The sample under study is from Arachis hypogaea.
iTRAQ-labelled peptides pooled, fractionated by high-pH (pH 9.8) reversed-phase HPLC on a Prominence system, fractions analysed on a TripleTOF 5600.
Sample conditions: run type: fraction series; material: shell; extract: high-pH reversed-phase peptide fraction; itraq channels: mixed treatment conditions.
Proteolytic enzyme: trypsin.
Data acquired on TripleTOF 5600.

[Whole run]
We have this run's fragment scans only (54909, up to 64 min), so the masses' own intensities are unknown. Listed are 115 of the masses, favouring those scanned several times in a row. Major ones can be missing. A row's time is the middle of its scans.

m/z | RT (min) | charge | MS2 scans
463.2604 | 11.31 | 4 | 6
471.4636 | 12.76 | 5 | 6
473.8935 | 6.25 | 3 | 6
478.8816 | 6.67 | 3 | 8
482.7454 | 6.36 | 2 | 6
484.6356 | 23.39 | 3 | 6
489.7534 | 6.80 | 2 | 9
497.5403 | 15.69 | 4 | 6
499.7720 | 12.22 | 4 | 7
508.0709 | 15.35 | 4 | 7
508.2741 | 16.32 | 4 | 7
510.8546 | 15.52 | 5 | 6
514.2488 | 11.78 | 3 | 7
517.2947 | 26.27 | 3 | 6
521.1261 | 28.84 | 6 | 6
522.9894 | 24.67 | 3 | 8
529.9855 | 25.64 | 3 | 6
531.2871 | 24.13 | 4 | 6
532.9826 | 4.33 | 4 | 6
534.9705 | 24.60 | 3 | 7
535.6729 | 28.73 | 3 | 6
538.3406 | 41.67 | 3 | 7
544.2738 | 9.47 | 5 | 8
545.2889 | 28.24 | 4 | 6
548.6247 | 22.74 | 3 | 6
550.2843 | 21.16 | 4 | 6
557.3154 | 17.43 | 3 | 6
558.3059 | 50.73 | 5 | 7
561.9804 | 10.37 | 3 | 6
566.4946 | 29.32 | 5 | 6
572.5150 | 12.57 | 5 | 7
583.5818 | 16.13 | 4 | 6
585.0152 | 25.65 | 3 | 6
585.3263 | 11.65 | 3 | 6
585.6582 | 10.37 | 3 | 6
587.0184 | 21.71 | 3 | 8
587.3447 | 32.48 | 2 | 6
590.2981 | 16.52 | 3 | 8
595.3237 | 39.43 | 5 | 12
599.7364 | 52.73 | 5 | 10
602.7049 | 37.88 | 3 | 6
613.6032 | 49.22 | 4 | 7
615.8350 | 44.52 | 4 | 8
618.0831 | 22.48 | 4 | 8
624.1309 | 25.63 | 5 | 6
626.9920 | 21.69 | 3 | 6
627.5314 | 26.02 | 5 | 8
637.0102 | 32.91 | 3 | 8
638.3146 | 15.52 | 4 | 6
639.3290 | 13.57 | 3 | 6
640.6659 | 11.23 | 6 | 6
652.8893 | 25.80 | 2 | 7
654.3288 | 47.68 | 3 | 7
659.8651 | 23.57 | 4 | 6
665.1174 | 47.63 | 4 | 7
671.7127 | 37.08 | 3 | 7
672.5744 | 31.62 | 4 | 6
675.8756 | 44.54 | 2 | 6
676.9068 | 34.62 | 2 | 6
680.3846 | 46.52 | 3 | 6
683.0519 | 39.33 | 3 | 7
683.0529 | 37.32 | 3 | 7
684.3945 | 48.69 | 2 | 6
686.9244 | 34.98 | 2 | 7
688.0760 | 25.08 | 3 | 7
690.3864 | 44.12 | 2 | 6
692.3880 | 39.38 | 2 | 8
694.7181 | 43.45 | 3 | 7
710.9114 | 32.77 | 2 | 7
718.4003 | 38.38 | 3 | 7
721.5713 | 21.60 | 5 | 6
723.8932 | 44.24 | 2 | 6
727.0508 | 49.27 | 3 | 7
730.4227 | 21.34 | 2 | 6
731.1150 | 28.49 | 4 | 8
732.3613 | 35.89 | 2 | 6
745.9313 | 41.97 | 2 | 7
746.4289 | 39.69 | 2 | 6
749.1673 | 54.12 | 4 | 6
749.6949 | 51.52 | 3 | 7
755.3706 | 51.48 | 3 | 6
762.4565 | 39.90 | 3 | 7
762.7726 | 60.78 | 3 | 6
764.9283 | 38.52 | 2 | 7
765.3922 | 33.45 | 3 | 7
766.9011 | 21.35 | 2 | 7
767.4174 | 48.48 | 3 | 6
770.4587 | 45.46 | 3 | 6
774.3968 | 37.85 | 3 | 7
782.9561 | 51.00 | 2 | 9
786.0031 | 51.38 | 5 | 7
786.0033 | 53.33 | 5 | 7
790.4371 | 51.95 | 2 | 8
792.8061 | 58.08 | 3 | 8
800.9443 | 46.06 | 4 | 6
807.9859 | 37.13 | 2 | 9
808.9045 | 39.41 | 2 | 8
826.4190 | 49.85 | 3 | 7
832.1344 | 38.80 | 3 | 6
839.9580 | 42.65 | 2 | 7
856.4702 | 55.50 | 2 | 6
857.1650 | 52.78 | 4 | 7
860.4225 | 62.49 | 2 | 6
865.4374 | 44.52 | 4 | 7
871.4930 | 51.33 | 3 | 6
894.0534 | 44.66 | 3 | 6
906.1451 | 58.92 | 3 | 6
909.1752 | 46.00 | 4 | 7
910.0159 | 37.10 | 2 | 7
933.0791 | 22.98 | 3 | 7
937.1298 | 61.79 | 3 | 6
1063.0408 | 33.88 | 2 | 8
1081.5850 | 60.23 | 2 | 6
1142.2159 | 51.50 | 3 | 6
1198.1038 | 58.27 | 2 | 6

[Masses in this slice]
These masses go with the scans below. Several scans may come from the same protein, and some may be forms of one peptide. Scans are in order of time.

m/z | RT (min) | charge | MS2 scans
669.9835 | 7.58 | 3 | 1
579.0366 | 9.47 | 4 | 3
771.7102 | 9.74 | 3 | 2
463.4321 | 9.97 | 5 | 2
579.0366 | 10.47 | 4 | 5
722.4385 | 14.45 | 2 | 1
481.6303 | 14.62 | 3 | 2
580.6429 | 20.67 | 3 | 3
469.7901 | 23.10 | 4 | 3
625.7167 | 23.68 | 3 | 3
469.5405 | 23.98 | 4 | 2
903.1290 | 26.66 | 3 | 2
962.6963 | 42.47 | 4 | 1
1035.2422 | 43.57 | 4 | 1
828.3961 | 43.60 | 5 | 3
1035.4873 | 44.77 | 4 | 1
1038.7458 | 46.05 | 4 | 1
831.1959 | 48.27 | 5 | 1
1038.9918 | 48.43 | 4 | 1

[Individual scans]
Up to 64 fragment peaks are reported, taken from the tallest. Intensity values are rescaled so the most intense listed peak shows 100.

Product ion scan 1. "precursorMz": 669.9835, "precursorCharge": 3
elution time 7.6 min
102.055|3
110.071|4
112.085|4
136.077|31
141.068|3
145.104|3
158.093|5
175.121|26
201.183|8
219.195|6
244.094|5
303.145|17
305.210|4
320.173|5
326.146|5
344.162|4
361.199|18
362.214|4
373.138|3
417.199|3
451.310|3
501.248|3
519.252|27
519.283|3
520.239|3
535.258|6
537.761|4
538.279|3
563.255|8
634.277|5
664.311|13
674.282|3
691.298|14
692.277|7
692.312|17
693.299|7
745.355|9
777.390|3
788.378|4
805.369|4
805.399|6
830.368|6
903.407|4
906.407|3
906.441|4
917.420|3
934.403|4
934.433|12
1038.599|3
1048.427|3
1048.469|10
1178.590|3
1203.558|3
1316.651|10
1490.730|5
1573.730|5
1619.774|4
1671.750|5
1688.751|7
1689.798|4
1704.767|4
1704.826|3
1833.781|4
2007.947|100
Best candidate: YRNEELENLRGDGTGER
Est. probability: 99%
Other contenders: none
From: Lipoxygenase (DS421_19g647410, A0A6B9V5K7)
Marked peaks: Imm-E 102.055 | Imm-R-NH3 112.085 | Imm-Y 136.077 | y1-NH3 158.093 | y1 175.121 | internal NE 244.094 | b2-NH3 303.145 | b2 320.173 | y3-NH3 344.162 | internal NEE 373.138 | y5-H2O 501.248 | y5 519.252 | a4 535.258 | y10^2 537.761 | b4 563.255 | y6 634.277 | parent-NH3^3 664.311 | b5-H2O 674.282 | y7 691.298 | b5 692.312 | b12^2 745.355 | a6 777.390 | b6 805.369 | y8-NH3 830.368 | b16^2 917.420 | b7 934.433 | b8 1048.469 | y11 1203.558 | y12 1316.651 | y15-NH3 1671.750 | y15 1688.751 | b15 1704.767 | parent 2007.947

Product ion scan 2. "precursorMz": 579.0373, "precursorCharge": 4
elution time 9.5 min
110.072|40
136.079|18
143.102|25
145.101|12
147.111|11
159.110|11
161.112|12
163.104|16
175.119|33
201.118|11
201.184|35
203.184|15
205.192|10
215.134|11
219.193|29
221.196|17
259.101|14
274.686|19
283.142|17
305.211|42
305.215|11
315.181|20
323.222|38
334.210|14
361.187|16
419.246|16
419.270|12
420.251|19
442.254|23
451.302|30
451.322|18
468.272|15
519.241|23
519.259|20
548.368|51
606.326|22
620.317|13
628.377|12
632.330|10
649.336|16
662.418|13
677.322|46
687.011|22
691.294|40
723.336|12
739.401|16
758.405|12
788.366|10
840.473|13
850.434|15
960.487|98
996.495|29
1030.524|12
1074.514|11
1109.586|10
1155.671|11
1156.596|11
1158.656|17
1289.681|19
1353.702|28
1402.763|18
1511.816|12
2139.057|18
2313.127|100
Compared with scan 1, this peptide measures about 305.19 Da heavier. Shared peaks include that scan's y1, y5 and y7.
Best candidate: (+304.21)-YRNEELEN(+0.98)LRGDGTGER
Est. probability: 80%
Other contenders: (+304.21)-YRNEELENLRGDGTGER isolated at M+1 (confidence 15%)
The 1 Da shift has two readings: isotope or deamidation.
From: Lipoxygenase (DS421_19g647410, A0A6B9V5K7)
Marked peaks, assuming the first: Imm-Y 136.079 | y1 175.119 | y8^3 283.142 | tag ion 305.211 | y3 361.187 | b1 468.272 | y5 519.259 | b8^2 677.322 | y7 691.294 | y14^2 788.366 | b4-NH3 850.434 | y9 960.487 | b5 996.495 | b6 1109.586 | b16 2139.057 | parent 2313.127

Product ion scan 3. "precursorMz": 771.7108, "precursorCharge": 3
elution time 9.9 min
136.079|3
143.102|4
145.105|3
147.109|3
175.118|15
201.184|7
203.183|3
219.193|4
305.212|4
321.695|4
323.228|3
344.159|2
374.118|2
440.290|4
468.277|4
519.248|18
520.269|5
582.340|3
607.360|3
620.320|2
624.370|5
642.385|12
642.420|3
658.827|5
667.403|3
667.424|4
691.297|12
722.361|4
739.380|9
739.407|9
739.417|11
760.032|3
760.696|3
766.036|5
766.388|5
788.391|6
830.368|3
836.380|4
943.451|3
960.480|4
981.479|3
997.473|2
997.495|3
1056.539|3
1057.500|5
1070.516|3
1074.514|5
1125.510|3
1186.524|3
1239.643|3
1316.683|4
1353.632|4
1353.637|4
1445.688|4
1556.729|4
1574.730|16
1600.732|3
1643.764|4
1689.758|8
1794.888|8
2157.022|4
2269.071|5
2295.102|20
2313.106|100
Compared with scan 1, the neutral mass is about 305.18 Da heavier. Recurring here: that scan's y1, y5 and y7. Moved by the same mass: that scan's b5 to 997.495, b8 to 1353.637.
Best candidate: (+304.21)-YRN(+0.98)EELENLRGDGTGER
Est. probability: 99%
Other contenders: none
From: Lipoxygenase (DS421_19g647410, A0A6B9V5K7)
Marked peaks: y1 175.118 | tag ion 305.212 | y3-NH3 344.159 | internal N(+0.98)EE 374.118 | b1 468.277 | y5 519.248 | b2 624.370 | y12^2 658.827 | y7 691.297 | b3-NH3 722.361 | b3 739.407 | parent-NH3^3 766.036 | y8-NH3 830.368 | y15-H2O^2 836.380 | y9-NH3 943.451 | y9 960.480 | b5 997.495 | y10-NH3 1057.500 | y10 1074.514 | y11-NH3 1186.524 | b8 1353.637 | y13 1445.688 | y14-H2O 1556.729 | y14 1574.730 | y15 1689.758 | b12 1794.888

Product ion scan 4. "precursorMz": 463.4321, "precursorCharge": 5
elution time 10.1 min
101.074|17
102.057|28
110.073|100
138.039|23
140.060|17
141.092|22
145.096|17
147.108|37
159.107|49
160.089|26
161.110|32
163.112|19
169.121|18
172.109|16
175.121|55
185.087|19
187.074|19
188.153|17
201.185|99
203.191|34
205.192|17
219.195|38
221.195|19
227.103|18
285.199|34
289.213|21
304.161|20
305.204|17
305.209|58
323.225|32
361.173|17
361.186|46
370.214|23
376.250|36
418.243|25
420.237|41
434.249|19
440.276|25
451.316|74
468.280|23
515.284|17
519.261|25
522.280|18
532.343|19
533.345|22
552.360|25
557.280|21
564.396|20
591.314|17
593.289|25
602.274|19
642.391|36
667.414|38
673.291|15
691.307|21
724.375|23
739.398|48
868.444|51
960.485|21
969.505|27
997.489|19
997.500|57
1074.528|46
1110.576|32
Same neutral mass as scan 3, at another charge and at about the same time. Shared peaks include scan 3's b1, b3, b5, y1, y5, y7, y9 and y10.
Best candidate: (+304.21)-YRN(+0.98)EELENLRGDGTGER
Est. probability: 60%
Other contenders: (+304.21)-YR(+0.98)NEELENLRGDGTGER (confidence 35%)
The doubt is over which residue is modified.
From: Lipoxygenase (DS421_19g647410, A0A6B9V5K7)
Marked peaks, assuming the first: Imm-E 102.057 | y1 175.121 | y2 304.161 | y3 361.186 | a1 440.276 | b1 468.280 | y5 519.261 | y11-H2O^2 593.289 | y7-H2O 673.291 | y7 691.307 | b3 739.398 | b4 868.444 | y9 960.485 | b5 997.489 | y10 1074.528 | b6 1110.576

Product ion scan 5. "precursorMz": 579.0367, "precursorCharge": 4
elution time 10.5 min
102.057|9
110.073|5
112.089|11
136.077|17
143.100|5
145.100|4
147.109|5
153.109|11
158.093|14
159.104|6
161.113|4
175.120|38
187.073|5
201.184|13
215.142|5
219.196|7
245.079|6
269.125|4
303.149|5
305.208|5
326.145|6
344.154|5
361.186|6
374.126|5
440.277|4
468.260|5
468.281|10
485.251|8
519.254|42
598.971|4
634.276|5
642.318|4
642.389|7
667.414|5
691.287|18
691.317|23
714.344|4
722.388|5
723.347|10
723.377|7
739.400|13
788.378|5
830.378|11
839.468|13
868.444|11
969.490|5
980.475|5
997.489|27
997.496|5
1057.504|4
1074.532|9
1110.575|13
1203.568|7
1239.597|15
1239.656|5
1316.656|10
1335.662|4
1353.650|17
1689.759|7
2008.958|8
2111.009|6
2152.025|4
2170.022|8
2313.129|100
The same neutral mass as scan 3, in a different charge state. The peaks in common include scan 3's b3, b5, b8, y1, y5, y7, y10 and y15.
Best candidate: (+304.21)-YRN(+0.98)EELENLRGDGTGER
Est. probability: 90%
Other contenders: (+304.21)-YR(+0.98)NEELENLRGDGTGER (confidence 10%)
The doubt is over which residue is modified.
From: Lipoxygenase (DS421_19g647410, A0A6B9V5K7)
Marked peaks, assuming the first: Imm-Y 136.077 | y1-NH3 158.093 | y1 175.120 | internal GE 187.073 | y3-NH3 344.154 | y3 361.186 | a1 440.277 | b1 468.281 | y5 519.254 | b12^3 598.971 | y6 634.276 | y7 691.287 | y13-H2O^2 714.344 | b3-NH3 722.388 | y13^2 723.347 | b3 739.400 | y8-NH3 830.378 | b4 868.444 | a5 969.490 | b5-NH3 980.475 | b5 997.489 | y10-NH3 1057.504 | y10 1074.532 | b6 1110.575 | y11 1203.568 | b7 1239.597 | y12 1316.656 | b8-H2O 1335.662 | b8 1353.650 | y15 1689.759 | parent 2313.129

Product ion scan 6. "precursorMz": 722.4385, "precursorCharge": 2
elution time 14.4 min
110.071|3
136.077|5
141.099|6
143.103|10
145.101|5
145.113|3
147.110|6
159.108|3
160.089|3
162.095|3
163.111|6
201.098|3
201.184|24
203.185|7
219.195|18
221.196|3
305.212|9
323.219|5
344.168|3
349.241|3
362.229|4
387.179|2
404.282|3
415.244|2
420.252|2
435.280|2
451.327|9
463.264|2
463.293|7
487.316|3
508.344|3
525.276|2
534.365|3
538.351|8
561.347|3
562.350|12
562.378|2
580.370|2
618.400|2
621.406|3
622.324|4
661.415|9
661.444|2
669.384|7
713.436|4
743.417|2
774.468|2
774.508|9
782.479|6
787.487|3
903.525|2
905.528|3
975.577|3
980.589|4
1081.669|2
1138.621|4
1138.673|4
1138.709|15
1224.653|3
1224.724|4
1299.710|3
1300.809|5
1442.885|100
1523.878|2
Best candidate: (+304.21)-GTVVLMSK(+304.21) isolated at M+1
Est. probability: 99%
Other contenders: none
From: Lipoxygenase (DS421_19g647410, A0A6B9V5K7)
Marked peaks: tag ion 305.212 | b1 362.229 | a2 435.280 | y1 451.327 | a3 534.365 | y2 538.351 | b3 562.350 | b4 661.415 | y3 669.384 | parent-NH3^2 713.436 | b5 774.508 | y4 782.479 | b6 905.528 | y7 1081.669 | parent 1442.885

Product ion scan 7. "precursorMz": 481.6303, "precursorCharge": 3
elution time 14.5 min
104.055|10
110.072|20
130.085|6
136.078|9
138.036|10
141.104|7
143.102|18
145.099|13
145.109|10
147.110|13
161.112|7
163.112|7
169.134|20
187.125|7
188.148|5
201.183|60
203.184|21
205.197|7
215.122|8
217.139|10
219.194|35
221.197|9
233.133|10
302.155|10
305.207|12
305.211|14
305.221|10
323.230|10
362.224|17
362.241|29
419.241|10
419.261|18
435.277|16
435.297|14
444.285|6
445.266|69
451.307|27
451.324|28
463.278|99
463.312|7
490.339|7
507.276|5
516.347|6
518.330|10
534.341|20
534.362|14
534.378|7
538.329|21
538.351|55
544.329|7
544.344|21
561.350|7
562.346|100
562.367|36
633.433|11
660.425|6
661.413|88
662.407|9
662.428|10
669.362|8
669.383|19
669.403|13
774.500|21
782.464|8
Best candidate: (+304.21)-GTVVLMSK(+304.21)
Est. probability: 99%
Other contenders: none
From: Lipoxygenase (DS421_19g647410, A0A6B9V5K7)
Marked peaks: Imm-M 104.055 | tag ion 305.211 | b1 362.241 | a2 435.277 | b2-H2O 445.266 | y1 451.324 | b2 463.278 | a3 534.362 | y2 538.351 | b3-H2O 544.344 | b3 562.346 | b4 661.413 | y3 669.383 | b5 774.500 | y4 782.464

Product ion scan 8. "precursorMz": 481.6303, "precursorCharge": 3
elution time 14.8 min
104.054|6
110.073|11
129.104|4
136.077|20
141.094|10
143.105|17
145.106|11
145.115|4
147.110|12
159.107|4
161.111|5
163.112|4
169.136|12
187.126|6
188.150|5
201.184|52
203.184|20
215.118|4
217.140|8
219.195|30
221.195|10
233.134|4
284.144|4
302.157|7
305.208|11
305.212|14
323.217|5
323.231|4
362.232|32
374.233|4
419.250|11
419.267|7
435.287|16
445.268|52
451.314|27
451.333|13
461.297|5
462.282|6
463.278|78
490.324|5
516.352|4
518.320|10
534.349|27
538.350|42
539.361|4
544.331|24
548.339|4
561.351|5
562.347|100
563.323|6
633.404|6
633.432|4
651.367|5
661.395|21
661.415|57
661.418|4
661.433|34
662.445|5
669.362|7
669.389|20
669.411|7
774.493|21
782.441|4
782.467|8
The same precursor as scan 7 and at about the same time. The peaks in common include scan 7's b2, b3, b4, b5, y1, y2, y3 and y4.
Best candidate: (+304.21)-GTVVLMSK(+304.21)
Est. probability: 99%
Other contenders: none
From: Lipoxygenase (DS421_19g647410, A0A6B9V5K7)
Marked peaks: Imm-M 104.054 | tag ion 305.212 | b1 362.232 | a2 435.287 | b2-H2O 445.268 | y1 451.314 | b2 463.278 | a3 534.349 | y2 538.350 | b3-H2O 544.331 | b3 562.347 | y3-H2O 651.367 | b4 661.418 | y3 669.389 | b5 774.493 | y4 782.467

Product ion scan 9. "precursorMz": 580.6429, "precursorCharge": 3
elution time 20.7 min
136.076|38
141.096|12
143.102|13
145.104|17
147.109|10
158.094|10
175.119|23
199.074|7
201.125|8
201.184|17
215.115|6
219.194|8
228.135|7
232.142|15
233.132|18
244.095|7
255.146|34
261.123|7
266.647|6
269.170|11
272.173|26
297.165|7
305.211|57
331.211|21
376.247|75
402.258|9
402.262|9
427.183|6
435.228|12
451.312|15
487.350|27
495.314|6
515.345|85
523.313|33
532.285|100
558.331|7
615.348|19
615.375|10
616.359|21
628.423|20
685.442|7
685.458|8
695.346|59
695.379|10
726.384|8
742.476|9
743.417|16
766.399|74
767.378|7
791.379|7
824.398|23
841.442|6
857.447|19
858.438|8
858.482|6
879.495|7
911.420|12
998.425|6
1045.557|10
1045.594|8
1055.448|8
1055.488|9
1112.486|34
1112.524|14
Best candidate: (+304.21)-PILGGSSEYPYPR
Est. probability: 99%
Other contenders: none
From: Lipoxygenase (DS421_19g647410, A0A6B9V5K7)
Marked peaks: Imm-Y 136.076 | y1-NH3 158.094 | y1 175.119 | internal LGG 228.135 | y2-NH3 255.146 | internal YP 261.123 | y4^2 266.647 | y2 272.173 | tag ion 305.211 | b1 402.262 | y3 435.228 | a2 487.350 | b2 515.345 | y4 532.285 | b3 628.423 | b4 685.458 | y5 695.346 | b5 742.476 | y6 824.398 | y7 911.420 | b8 1045.594 | y9 1055.488 | y10 1112.486

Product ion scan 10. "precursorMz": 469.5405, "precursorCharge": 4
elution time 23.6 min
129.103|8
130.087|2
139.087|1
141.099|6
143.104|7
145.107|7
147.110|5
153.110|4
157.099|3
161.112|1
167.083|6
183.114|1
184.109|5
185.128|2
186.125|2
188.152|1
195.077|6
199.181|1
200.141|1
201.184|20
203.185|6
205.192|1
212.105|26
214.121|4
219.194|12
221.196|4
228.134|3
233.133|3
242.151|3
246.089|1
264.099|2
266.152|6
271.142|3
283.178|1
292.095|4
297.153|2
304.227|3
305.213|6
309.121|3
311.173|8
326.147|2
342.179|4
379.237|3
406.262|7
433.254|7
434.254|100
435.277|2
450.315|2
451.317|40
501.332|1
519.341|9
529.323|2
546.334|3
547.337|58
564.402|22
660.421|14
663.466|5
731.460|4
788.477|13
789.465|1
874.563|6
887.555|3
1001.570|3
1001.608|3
Best candidate: (+304.21)-EIIAGVNPNVIK(+304.21)
Est. probability: 99%
Other contenders: none
From: a variant or close relative of Lipoxygenase (DS421_19g647410, A0A6B9V5K7)
Marked peaks: internal IA 185.128 | internal AGV 228.134 | internal IAG 242.151 | tag ion 305.213 | internal VNP 311.173 | internal NPN 326.147 | internal AGVN 342.179 | a1 406.262 | b1 434.254 | y1 451.317 | a2 519.341 | b2-H2O 529.323 | b2 547.337 | y2 564.402 | b3 660.421 | y3 663.466 | b4 731.460 | b5 788.477 | y5 874.563 | b6 887.555

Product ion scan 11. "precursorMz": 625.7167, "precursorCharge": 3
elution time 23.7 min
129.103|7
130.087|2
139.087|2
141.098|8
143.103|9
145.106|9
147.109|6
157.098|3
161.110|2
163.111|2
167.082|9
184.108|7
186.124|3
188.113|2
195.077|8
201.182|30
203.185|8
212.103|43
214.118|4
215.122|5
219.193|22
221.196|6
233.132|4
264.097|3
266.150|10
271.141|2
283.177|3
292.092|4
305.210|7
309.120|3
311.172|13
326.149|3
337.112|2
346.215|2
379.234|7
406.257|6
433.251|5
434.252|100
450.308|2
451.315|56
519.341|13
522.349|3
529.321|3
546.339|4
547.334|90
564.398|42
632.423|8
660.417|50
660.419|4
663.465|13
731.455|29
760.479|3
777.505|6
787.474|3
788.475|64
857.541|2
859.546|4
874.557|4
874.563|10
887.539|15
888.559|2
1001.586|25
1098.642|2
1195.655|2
Same neutral mass as scan 10, at another charge and at about the same time. The peaks in common include scan 10's b3, b4, b5, b6, y1, y2, y3 and y5.
Best candidate: (+304.21)-EIIAGVNPNVIK(+304.21)
Est. probability: 99%
Other contenders: none
From: a variant or close relative of Lipoxygenase (DS421_19g647410, A0A6B9V5K7)
Marked peaks: internal GV-CO 129.103 | internal GV 157.098 | internal NP-CO 184.108 | internal VN-CO 186.124 | internal NP 212.103 | internal VN 214.118 | tag ion 305.210 | a1 406.257 | b1 434.252 | y1 451.315 | a2 519.341 | b2-H2O 529.321 | b2 547.334 | y2 564.398 | a3 632.423 | b3 660.419 | y3 663.465 | b4 731.455 | y4-NH3 760.479 | y4 777.505 | b5 788.475 | y5-NH3 857.541 | a6 859.546 | y5 874.563 | b6 887.539 | b7 1001.586 | b8 1098.642 | b9-NH3 1195.655

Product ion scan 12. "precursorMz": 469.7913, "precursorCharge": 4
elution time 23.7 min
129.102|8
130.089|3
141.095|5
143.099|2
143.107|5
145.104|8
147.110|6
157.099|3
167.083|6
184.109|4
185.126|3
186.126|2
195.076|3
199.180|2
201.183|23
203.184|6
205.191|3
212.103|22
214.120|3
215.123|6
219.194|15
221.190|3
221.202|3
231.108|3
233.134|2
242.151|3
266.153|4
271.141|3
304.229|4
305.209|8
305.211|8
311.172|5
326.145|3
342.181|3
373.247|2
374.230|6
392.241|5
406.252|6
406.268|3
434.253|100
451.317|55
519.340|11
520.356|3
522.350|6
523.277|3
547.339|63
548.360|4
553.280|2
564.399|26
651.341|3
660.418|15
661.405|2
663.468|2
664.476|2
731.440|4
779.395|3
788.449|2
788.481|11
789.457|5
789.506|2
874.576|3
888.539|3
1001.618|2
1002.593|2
Best candidate: (+304.21)-EIIAGVNPNVIK(+304.21) isolated at M+1
Est. probability: 95%
Other contenders: none
From: a variant or close relative of Lipoxygenase (DS421_19g647410, A0A6B9V5K7)
Marked peaks: internal NP-CO 184.109 | internal IA 185.126 | internal NP 212.103 | internal VN 214.120 | internal IAG 242.151 | internal GVN 271.141 | tag ion 305.211 | internal VNP 311.172 | internal NPN 326.145 | b1 434.253 | y1 451.317 | a2 519.340 | b2 547.339 | y2 564.399 | b3 660.418 | y3 663.468 | y3 iso1 664.476 | b5 788.481 | y5 874.576

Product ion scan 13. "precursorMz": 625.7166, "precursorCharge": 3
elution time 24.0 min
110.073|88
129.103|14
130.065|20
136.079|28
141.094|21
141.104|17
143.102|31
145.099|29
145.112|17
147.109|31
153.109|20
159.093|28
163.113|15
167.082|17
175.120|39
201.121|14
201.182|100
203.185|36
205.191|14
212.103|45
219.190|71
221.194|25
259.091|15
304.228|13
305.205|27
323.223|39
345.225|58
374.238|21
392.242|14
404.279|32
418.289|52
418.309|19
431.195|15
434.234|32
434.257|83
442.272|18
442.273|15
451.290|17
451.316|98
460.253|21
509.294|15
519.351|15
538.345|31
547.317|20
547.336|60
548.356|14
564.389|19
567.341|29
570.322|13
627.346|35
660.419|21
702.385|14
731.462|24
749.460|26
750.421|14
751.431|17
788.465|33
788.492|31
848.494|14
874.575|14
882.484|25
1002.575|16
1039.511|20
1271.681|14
Same precursor as scan 11 and at about the same time. The peaks in common include scan 11's b1, b2, b3, b4, b5, y1 and y5.
Best candidate: (+304.21)-EIIAGVNPNVIK(+304.21)
Est. probability: 99%
Other contenders: none
From: a variant or close relative of Lipoxygenase (DS421_19g647410, A0A6B9V5K7)
Marked peaks: b1 434.257 | y1 451.316 | a2 519.351 | b2 547.336 | b3 660.419 | b4 731.462 | b5 788.492 | y5 874.575

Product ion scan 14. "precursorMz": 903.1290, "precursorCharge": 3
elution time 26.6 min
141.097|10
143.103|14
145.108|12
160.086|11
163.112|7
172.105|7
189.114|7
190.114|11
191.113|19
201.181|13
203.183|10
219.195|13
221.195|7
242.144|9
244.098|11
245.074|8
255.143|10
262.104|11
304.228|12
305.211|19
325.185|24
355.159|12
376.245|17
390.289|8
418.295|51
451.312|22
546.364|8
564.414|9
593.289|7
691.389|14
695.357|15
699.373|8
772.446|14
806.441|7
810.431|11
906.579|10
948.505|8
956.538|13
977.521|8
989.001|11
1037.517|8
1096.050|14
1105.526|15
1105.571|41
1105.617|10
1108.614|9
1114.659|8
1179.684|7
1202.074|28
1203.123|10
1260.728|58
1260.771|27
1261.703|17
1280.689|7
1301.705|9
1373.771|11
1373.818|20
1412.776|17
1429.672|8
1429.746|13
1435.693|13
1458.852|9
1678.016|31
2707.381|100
Best candidate: (+304.21)-PDVDNSLARPILGGSSEYPYPR
Est. probability: 50%
Other contenders: another sequence or form (confidence 50%)
From: Lipoxygenase (DS421_19g647410, A0A6B9V5K7), if the peptide is right
Marked peaks: y2-NH3 255.143 | tag ion 305.211 | y5 695.357 | y18^2 989.001 | y19-H2O^2 1037.517 | y20^2 1096.050 | y13 1435.693

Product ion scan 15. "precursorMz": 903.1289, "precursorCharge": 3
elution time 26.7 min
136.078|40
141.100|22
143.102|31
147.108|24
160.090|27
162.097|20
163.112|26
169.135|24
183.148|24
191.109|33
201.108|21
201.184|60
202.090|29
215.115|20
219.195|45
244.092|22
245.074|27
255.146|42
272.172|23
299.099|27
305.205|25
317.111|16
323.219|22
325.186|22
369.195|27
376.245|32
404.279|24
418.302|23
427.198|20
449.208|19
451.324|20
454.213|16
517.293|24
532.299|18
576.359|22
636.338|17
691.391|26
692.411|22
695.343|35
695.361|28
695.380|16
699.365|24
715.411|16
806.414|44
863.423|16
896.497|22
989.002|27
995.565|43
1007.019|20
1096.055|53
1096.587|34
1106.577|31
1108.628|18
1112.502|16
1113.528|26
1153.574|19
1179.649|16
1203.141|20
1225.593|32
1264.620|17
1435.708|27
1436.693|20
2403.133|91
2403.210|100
Relative to scan 9, the neutral mass is about 967.46 Da heavier. Shared peaks include scan 9's y2, y5 and y10.
Best candidate: (+304.21)-PDVDNSLARPILGGSSEYPYPR
Est. probability: 75%
Other contenders: another sequence or form (confidence 25%)
From: Lipoxygenase (DS421_19g647410, A0A6B9V5K7), if the peptide is right
Marked peaks: Imm-Y 136.078 | y2-NH3 255.146 | y2 272.172 | b2 517.293 | y5 695.343 | y18^2 989.002 | b17^2 1007.019 | y20^2 1096.055 | y10 1112.502 | y21^2 1153.574 | y11 1225.593 | y13 1435.708

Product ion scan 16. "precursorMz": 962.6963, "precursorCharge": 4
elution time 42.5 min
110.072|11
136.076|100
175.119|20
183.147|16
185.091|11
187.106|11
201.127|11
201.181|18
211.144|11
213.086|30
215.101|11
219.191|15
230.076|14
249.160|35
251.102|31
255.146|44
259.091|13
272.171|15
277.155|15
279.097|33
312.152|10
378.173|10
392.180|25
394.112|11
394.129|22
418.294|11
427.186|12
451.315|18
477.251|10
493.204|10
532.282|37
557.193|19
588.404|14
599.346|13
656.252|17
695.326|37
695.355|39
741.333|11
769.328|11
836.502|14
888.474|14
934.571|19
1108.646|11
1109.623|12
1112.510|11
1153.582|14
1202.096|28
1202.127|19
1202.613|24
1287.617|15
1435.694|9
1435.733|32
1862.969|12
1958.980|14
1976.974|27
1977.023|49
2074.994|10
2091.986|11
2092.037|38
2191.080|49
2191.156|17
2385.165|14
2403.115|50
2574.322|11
Compared with scan 9, the neutral mass is about 2107.85 Da heavier. Shared peaks include scan 9's y1, y2, y4, y5 and y10.
Best candidate: IYDYDVYNDLGNPDVDNSLARPILGGSSEYPYPR
Est. probability: 99%
Other contenders: none
From: Lipoxygenase (DS421_19g647410, A0A6B9V5K7)
Marked peaks: Imm-Y 136.076 | y1 175.119 | internal PI-CO 183.147 | internal PD-CO 185.091 | internal DV-CO 187.106 | internal PI 211.144 | internal PD 213.086 | internal DV 215.101 | internal ND 230.076 | a2 249.160 | internal YD-CO 251.102 | y2-NH3 255.146 | y2 272.171 | b2 277.155 | internal YD 279.097 | internal PDV 312.152 | b3 392.180 | y4 532.282 | y5 695.355 | b6 769.328 | y16^2 888.474 | y10 1112.510 | y21^2 1153.582 | y22^2 1202.096 | y24^2 1287.617 | y13 1435.733 | y17 1862.969 | y18-H2O 1958.980 | y18 1977.023 | y19-NH3 2074.994 | y19 2092.037 | y20 2191.080 | y22-H2O 2385.165

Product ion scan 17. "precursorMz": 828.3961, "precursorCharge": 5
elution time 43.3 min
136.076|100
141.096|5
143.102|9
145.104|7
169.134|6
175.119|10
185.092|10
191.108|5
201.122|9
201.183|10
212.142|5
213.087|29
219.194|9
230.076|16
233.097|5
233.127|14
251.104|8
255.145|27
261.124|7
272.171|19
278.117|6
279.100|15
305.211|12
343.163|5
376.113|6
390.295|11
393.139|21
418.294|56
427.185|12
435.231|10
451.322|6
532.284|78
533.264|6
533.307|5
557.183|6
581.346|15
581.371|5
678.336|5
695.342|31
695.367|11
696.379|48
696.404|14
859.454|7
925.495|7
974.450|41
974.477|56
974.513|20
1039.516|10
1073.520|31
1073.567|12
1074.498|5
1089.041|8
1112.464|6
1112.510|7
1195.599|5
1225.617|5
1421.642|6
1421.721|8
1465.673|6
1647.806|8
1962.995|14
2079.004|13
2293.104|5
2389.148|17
Best candidate: (+304.21)-IYDYDVYNDLGNPDVDNSLARPVLGGSSEYPYPR
Est. probability: 99%
Other contenders: none
From: a variant or close relative of Lipoxygenase (DS421_19g647410, A0A6B9V5K7)
Marked peaks: Imm-Y 136.076 | y1 175.119 | internal PD-CO 185.092 | internal SL 201.122 | internal PD 213.087 | internal ND 230.076 | internal YP-CO 233.127 | y2-NH3 255.145 | internal YP 261.124 | y2 272.171 | tag ion 305.211 | internal NDL 343.163 | a1 390.295 | internal YND 393.139 | b1 418.294 | y3 435.231 | y4 532.284 | internal YDYD 557.183 | b2 581.371 | y5-NH3 678.336 | y5 695.342 | b3 696.379 | b4 859.454 | b5 974.477 | y19^2 1039.516 | b6 1073.567 | y20^2 1089.041 | y10 1112.510 | y13 1421.721 | b9 1465.673 | y18 1962.995 | y22 2389.148

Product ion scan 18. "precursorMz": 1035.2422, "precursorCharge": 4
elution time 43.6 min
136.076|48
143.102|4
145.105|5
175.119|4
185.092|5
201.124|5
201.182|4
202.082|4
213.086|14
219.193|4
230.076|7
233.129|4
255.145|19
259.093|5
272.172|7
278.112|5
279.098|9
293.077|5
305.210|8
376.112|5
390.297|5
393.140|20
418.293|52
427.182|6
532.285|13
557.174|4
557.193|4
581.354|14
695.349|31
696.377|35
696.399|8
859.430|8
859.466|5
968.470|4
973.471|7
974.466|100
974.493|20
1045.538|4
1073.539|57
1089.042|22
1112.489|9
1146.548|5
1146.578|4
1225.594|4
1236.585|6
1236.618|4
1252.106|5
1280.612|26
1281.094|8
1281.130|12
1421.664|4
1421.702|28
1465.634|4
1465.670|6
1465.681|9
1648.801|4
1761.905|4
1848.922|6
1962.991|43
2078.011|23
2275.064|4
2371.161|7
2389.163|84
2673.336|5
Same neutral mass as scan 17, at another charge and at about the same time. Shared peaks include scan 17's y2, y4, y5, y10, y13, y18, y20^2 and y22.
Best candidate: (+304.21)-IYDYDVYNDLGNPDVDNSLARPVLGGSSEYPYPR
Est. probability: 99%
Other contenders: none
From: a variant or close relative of Lipoxygenase (DS421_19g647410, A0A6B9V5K7)
Marked peaks: Imm-Y 136.076 | y1 175.119 | internal PD-CO 185.092 | internal SL 201.124 | internal NS 202.082 | internal PD 213.086 | internal ND 230.076 | y2-NH3 255.145 | y2 272.172 | internal YN 278.112 | internal YD 279.098 | tag ion 305.210 | a1 390.297 | internal YND 393.140 | b1 418.293 | internal PDVD 427.182 | y4 532.285 | b2 581.354 | y5 695.349 | b3 696.377 | b4 859.466 | y18-NH3^2 973.471 | b5 974.466 | a6 1045.538 | b6 1073.539 | y20^2 1089.042 | y10 1112.489 | y21^2 1146.578 | y11 1225.594 | b7 1236.618 | y23^2 1252.106 | y24^2 1280.612 | y13 1421.702 | b9 1465.681 | b28-H2O^2 1648.801 | y16 1761.905 | y17 1848.922 | y18 1962.991 | y19 2078.011 | y21-NH3 2275.064 | y22-H2O 2371.161 | y22 2389.163 | y25 2673.336

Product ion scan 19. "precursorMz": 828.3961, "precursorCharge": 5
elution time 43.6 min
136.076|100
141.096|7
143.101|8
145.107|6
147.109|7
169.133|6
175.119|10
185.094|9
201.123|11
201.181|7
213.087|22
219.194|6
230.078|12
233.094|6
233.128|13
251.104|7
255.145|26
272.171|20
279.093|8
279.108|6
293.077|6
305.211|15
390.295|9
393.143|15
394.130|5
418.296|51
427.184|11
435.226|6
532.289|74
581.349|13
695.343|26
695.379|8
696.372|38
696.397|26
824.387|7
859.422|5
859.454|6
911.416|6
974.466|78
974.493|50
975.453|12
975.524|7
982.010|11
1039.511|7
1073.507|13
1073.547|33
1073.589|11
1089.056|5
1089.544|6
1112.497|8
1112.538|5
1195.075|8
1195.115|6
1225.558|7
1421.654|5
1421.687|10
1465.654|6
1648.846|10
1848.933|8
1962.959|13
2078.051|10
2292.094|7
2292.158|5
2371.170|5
The same precursor as scan 17 and at about the same time. The peaks in common include scan 17's b9, y1, y2, y4, y5, y10, y19^2 and y20^2.
Best candidate: (+304.21)-IYDYDVYNDLGNPDVDNSLARPVLGGSSEYPYPR
Est. probability: 99%
Other contenders: none
From: a variant or close relative of Lipoxygenase (DS421_19g647410, A0A6B9V5K7)
Marked peaks: Imm-Y 136.076 | y1 175.119 | internal SL 201.123 | internal PD 213.087 | internal ND 230.078 | y2-NH3 255.145 | y2 272.171 | tag ion 305.211 | a1 390.295 | b1 418.296 | internal PDVD 427.184 | y4 532.289 | b2 581.349 | y5 695.343 | b3 696.397 | y6 824.387 | b4 859.454 | y7 911.416 | b5 974.466 | y18^2 982.010 | y19^2 1039.511 | b6 1073.547 | y20^2 1089.056 | y10 1112.497 | y22^2 1195.075 | y13 1421.687 | b9 1465.654 | y15 1648.846 | y17 1848.933 | y19 2078.051 | y21 2292.094 | y22-H2O 2371.170

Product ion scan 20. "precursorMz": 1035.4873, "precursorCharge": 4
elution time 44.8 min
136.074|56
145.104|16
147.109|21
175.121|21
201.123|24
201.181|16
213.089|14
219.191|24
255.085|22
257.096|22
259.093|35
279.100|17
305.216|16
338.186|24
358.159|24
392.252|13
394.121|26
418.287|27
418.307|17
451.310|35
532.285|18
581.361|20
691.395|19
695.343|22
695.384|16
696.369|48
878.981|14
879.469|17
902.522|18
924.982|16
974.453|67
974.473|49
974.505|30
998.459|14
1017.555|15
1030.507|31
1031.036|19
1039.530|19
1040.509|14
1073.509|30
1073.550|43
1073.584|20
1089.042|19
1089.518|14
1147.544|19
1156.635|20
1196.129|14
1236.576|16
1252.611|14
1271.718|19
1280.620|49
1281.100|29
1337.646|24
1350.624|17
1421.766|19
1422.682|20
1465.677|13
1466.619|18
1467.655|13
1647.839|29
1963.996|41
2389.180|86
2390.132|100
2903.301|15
Relative to scan 17, this peptide measures about 0.98 Da heavier. Shared peaks include that scan's b6, b9, y1, y4, y5, y19^2, y20^2 and y22.
Best candidate: (+304.21)-IYDYDVYNDLGN(+0.98)PDVDNSLARPVLGGSSEYPYPR
Est. probability: 75%
Other contenders: (+304.21)-IYDYDVYNDLGNPDVDNSLARPVLGGSSEYPYPR isolated at M+1 (confidence 10%); another sequence or form (confidence 15%)
The 1 Da shift has two readings: isotope or deamidation.
From: a variant or close relative of Lipoxygenase (DS421_19g647410, A0A6B9V5K7)
Marked peaks, assuming the first: Imm-Y 136.074 | y1 175.121 | y4 532.285 | b2 581.361 | y5 695.343 | y17^2 924.982 | b5 974.473 | y8 998.459 | y19-H2O^2 1030.507 | y19^2 1039.530 | b6 1073.550 | y20^2 1089.042 | y23^2 1252.611 | y24^2 1281.100 | y25^2 1337.646 | b21-H2O^2 1350.624 | b9 1465.677 | y22 2389.180

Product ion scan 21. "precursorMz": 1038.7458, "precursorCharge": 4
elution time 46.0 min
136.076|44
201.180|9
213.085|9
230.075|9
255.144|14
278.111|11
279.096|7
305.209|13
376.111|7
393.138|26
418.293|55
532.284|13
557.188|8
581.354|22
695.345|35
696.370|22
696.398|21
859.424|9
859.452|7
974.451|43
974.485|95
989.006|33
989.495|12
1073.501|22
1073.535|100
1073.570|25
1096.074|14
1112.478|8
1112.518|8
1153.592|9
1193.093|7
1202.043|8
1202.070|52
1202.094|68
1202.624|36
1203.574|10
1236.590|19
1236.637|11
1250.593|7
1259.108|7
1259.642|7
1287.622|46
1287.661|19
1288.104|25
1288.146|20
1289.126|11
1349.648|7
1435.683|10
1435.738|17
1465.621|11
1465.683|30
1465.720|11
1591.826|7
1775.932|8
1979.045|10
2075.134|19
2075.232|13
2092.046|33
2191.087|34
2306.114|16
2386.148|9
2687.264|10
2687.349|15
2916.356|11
Compared with scan 16, the neutral mass is about 304.20 Da heavier. The peaks in common include scan 16's y5, y10, y13, y19, y20, y21^2, y22^2 and y24^2. Moved by the same mass: scan 16's b2 to 581.354, b6 to 1073.535.
Best candidate: (+304.21)-IYDYDVYNDLGNPDVDNSLARPILGGSSEYPYPR
Est. probability: 99%
Other contenders: none
From: Lipoxygenase (DS421_19g647410, A0A6B9V5K7)
Marked peaks: Imm-Y 136.076 | internal PD 213.085 | internal ND 230.075 | y2-NH3 255.144 | internal YN 278.111 | internal YD 279.096 | tag ion 305.209 | internal YND 393.138 | b1 418.293 | y4 532.284 | internal YDYD 557.188 | b2 581.354 | y5 695.345 | b3 696.398 | b4 859.452 | b5 974.485 | y18^2 989.006 | b6 1073.535 | y20^2 1096.074 | y10 1112.518 | y21^2 1153.592 | y22-H2O^2 1193.093 | y22^2 1202.094 | b7 1236.590 | y23-NH3^2 1250.593 | y23^2 1259.108 | y24^2 1287.622 | y13 1435.738 | b9 1465.683 | y14 1591.826 | y16 1775.932 | y19 2092.046 | y20 2191.087 | y21 2306.114 | y22-NH3 2386.148 | y25 2687.349 | y27 2916.356

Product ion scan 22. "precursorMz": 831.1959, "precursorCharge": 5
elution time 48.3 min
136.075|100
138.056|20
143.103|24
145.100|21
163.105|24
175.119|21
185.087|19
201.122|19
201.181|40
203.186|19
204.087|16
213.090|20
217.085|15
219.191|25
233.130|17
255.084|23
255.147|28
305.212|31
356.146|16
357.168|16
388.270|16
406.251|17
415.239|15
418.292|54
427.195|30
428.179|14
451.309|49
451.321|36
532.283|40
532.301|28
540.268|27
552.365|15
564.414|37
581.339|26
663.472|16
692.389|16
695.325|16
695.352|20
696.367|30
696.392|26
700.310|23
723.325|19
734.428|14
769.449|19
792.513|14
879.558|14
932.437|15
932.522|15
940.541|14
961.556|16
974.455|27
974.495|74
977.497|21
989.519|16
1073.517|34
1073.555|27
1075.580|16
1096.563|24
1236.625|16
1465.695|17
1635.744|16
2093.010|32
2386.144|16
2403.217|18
Same neutral mass as scan 21, in a different charge state, but 2 min later. The peaks in common include that scan's b1, b3, b5, b6, b9, y4 and y5.
Best candidate: (+304.21)-IYDYDVYNDLGNPDVDNSLARPILGGSSEYPYPR
Est. probability: 90%
Other contenders: none
From: Lipoxygenase (DS421_19g647410, A0A6B9V5K7)
Marked peaks: Imm-Y 136.075 | y1 175.119 | y2-NH3 255.147 | b1 418.292 | y4 532.283 | y5 695.352 | b3 696.392 | b5 974.495 | b6 1073.555 | b7 1236.625 | b9 1465.695 | y22-NH3 2386.144 | y22 2403.217

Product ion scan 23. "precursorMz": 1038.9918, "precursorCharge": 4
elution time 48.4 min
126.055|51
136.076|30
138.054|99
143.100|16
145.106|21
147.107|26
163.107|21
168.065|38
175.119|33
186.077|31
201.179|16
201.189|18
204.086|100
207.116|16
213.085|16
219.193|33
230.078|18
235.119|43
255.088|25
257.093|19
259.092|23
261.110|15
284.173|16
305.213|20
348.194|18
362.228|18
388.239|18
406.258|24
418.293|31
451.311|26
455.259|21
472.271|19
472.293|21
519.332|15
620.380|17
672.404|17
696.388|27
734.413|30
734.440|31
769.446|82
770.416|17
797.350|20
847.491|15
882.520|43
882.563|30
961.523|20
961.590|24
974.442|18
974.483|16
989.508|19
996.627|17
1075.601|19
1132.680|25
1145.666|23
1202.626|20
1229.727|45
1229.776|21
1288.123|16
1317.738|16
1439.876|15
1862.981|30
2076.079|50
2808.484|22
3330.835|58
Compared with scan 21, this peptide measures about 0.98 Da heavier. The peaks in common include scan 21's b1, b3 and b5. Shifted by that mass, divided by the ion's charge: that scan's y18^2 to 989.508, y24^2 to 1288.123.
Best candidate: (+304.21)-IYDYDVYNDLGNPDVDN(+0.98)SLARPILGGSSEYPYPR
Est. probability: 50%
Other contenders: another sequence or form (confidence 50%)
From: Lipoxygenase (DS421_19g647410, A0A6B9V5K7), if the peptide is right
Marked peaks: Imm-Y 136.076 | y1 175.119 | tag ion 305.213 | b1 418.293 | b3 696.388 | b5 974.483 | y18^2 989.508 | y24^2 1288.123 | y17 1862.981

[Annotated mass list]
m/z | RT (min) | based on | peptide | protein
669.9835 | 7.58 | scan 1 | YRNEELENLRGDGTGER | Lipoxygenase (A0A6B9V5K7)
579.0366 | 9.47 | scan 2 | (+304.21)-YRNEELEN(+0.98)LRGDGTGER (uncertain) | Lipoxygenase (A0A6B9V5K7)
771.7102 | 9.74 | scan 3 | (+304.21)-YRN(+0.98)EELENLRGDGTGER | Lipoxygenase (A0A6B9V5K7)
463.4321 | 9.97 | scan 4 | (+304.21)-YRN(+0.98)EELENLRGDGTGER (site uncertain) | Lipoxygenase (A0A6B9V5K7)
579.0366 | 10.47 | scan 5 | (+304.21)-YRN(+0.98)EELENLRGDGTGER (site uncertain) | Lipoxygenase (A0A6B9V5K7)
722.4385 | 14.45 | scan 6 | (+304.21)-GTVVLMSK(+304.21) isolated at M+1 | Lipoxygenase (A0A6B9V5K7)
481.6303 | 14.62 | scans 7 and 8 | (+304.21)-GTVVLMSK(+304.21) | Lipoxygenase (A0A6B9V5K7)
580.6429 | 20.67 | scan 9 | (+304.21)-PILGGSSEYPYPR | Lipoxygenase (A0A6B9V5K7)
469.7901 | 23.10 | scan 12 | (+304.21)-EIIAGVNPNVIK(+304.21) isolated at M+1 | a variant or close relative of Lipoxygenase (A0A6B9V5K7)
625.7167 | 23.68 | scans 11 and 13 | (+304.21)-EIIAGVNPNVIK(+304.21) | a variant or close relative of Lipoxygenase (A0A6B9V5K7)
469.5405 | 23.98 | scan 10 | (+304.21)-EIIAGVNPNVIK(+304.21) | a variant or close relative of Lipoxygenase (A0A6B9V5K7)
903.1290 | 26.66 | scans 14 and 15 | (+304.21)-PDVDNSLARPILGGSSEYPYPR (uncertain) | Lipoxygenase (A0A6B9V5K7), if the peptide is right
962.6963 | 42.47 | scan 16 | IYDYDVYNDLGNPDVDNSLARPILGGSSEYPYPR | Lipoxygenase (A0A6B9V5K7)
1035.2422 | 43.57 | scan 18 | (+304.21)-IYDYDVYNDLGNPDVDNSLARPVLGGSSEYPYPR | a variant or close relative of Lipoxygenase (A0A6B9V5K7)
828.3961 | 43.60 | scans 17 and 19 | (+304.21)-IYDYDVYNDLGNPDVDNSLARPVLGGSSEYPYPR | a variant or close relative of Lipoxygenase (A0A6B9V5K7)
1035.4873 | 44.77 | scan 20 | (+304.21)-IYDYDVYNDLGN(+0.98)PDVDNSLARPVLGGSSEYPYPR (uncertain) | a variant or close relative of Lipoxygenase (A0A6B9V5K7)
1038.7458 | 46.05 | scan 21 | (+304.21)-IYDYDVYNDLGNPDVDNSLARPILGGSSEYPYPR | Lipoxygenase (A0A6B9V5K7)
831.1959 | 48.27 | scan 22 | (+304.21)-IYDYDVYNDLGNPDVDNSLARPILGGSSEYPYPR | Lipoxygenase (A0A6B9V5K7)
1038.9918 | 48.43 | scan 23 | (+304.21)-IYDYDVYNDLGNPDVDN(+0.98)SLARPILGGSSEYPYPR (uncertain) | Lipoxygenase (A0A6B9V5K7), if the peptide is right

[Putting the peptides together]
- Scans 1, 2, 3, 4, 5, 6, 7, 8, 9, 10, 11, 12, 13, 16, 17, 18, 19, 20, 21 and 22: 6 peptides of Lipoxygenase (DS421_19g647410, A0A6B9V5K7) or of its close relatives. Scans 14, 15 and 23 may belong here too.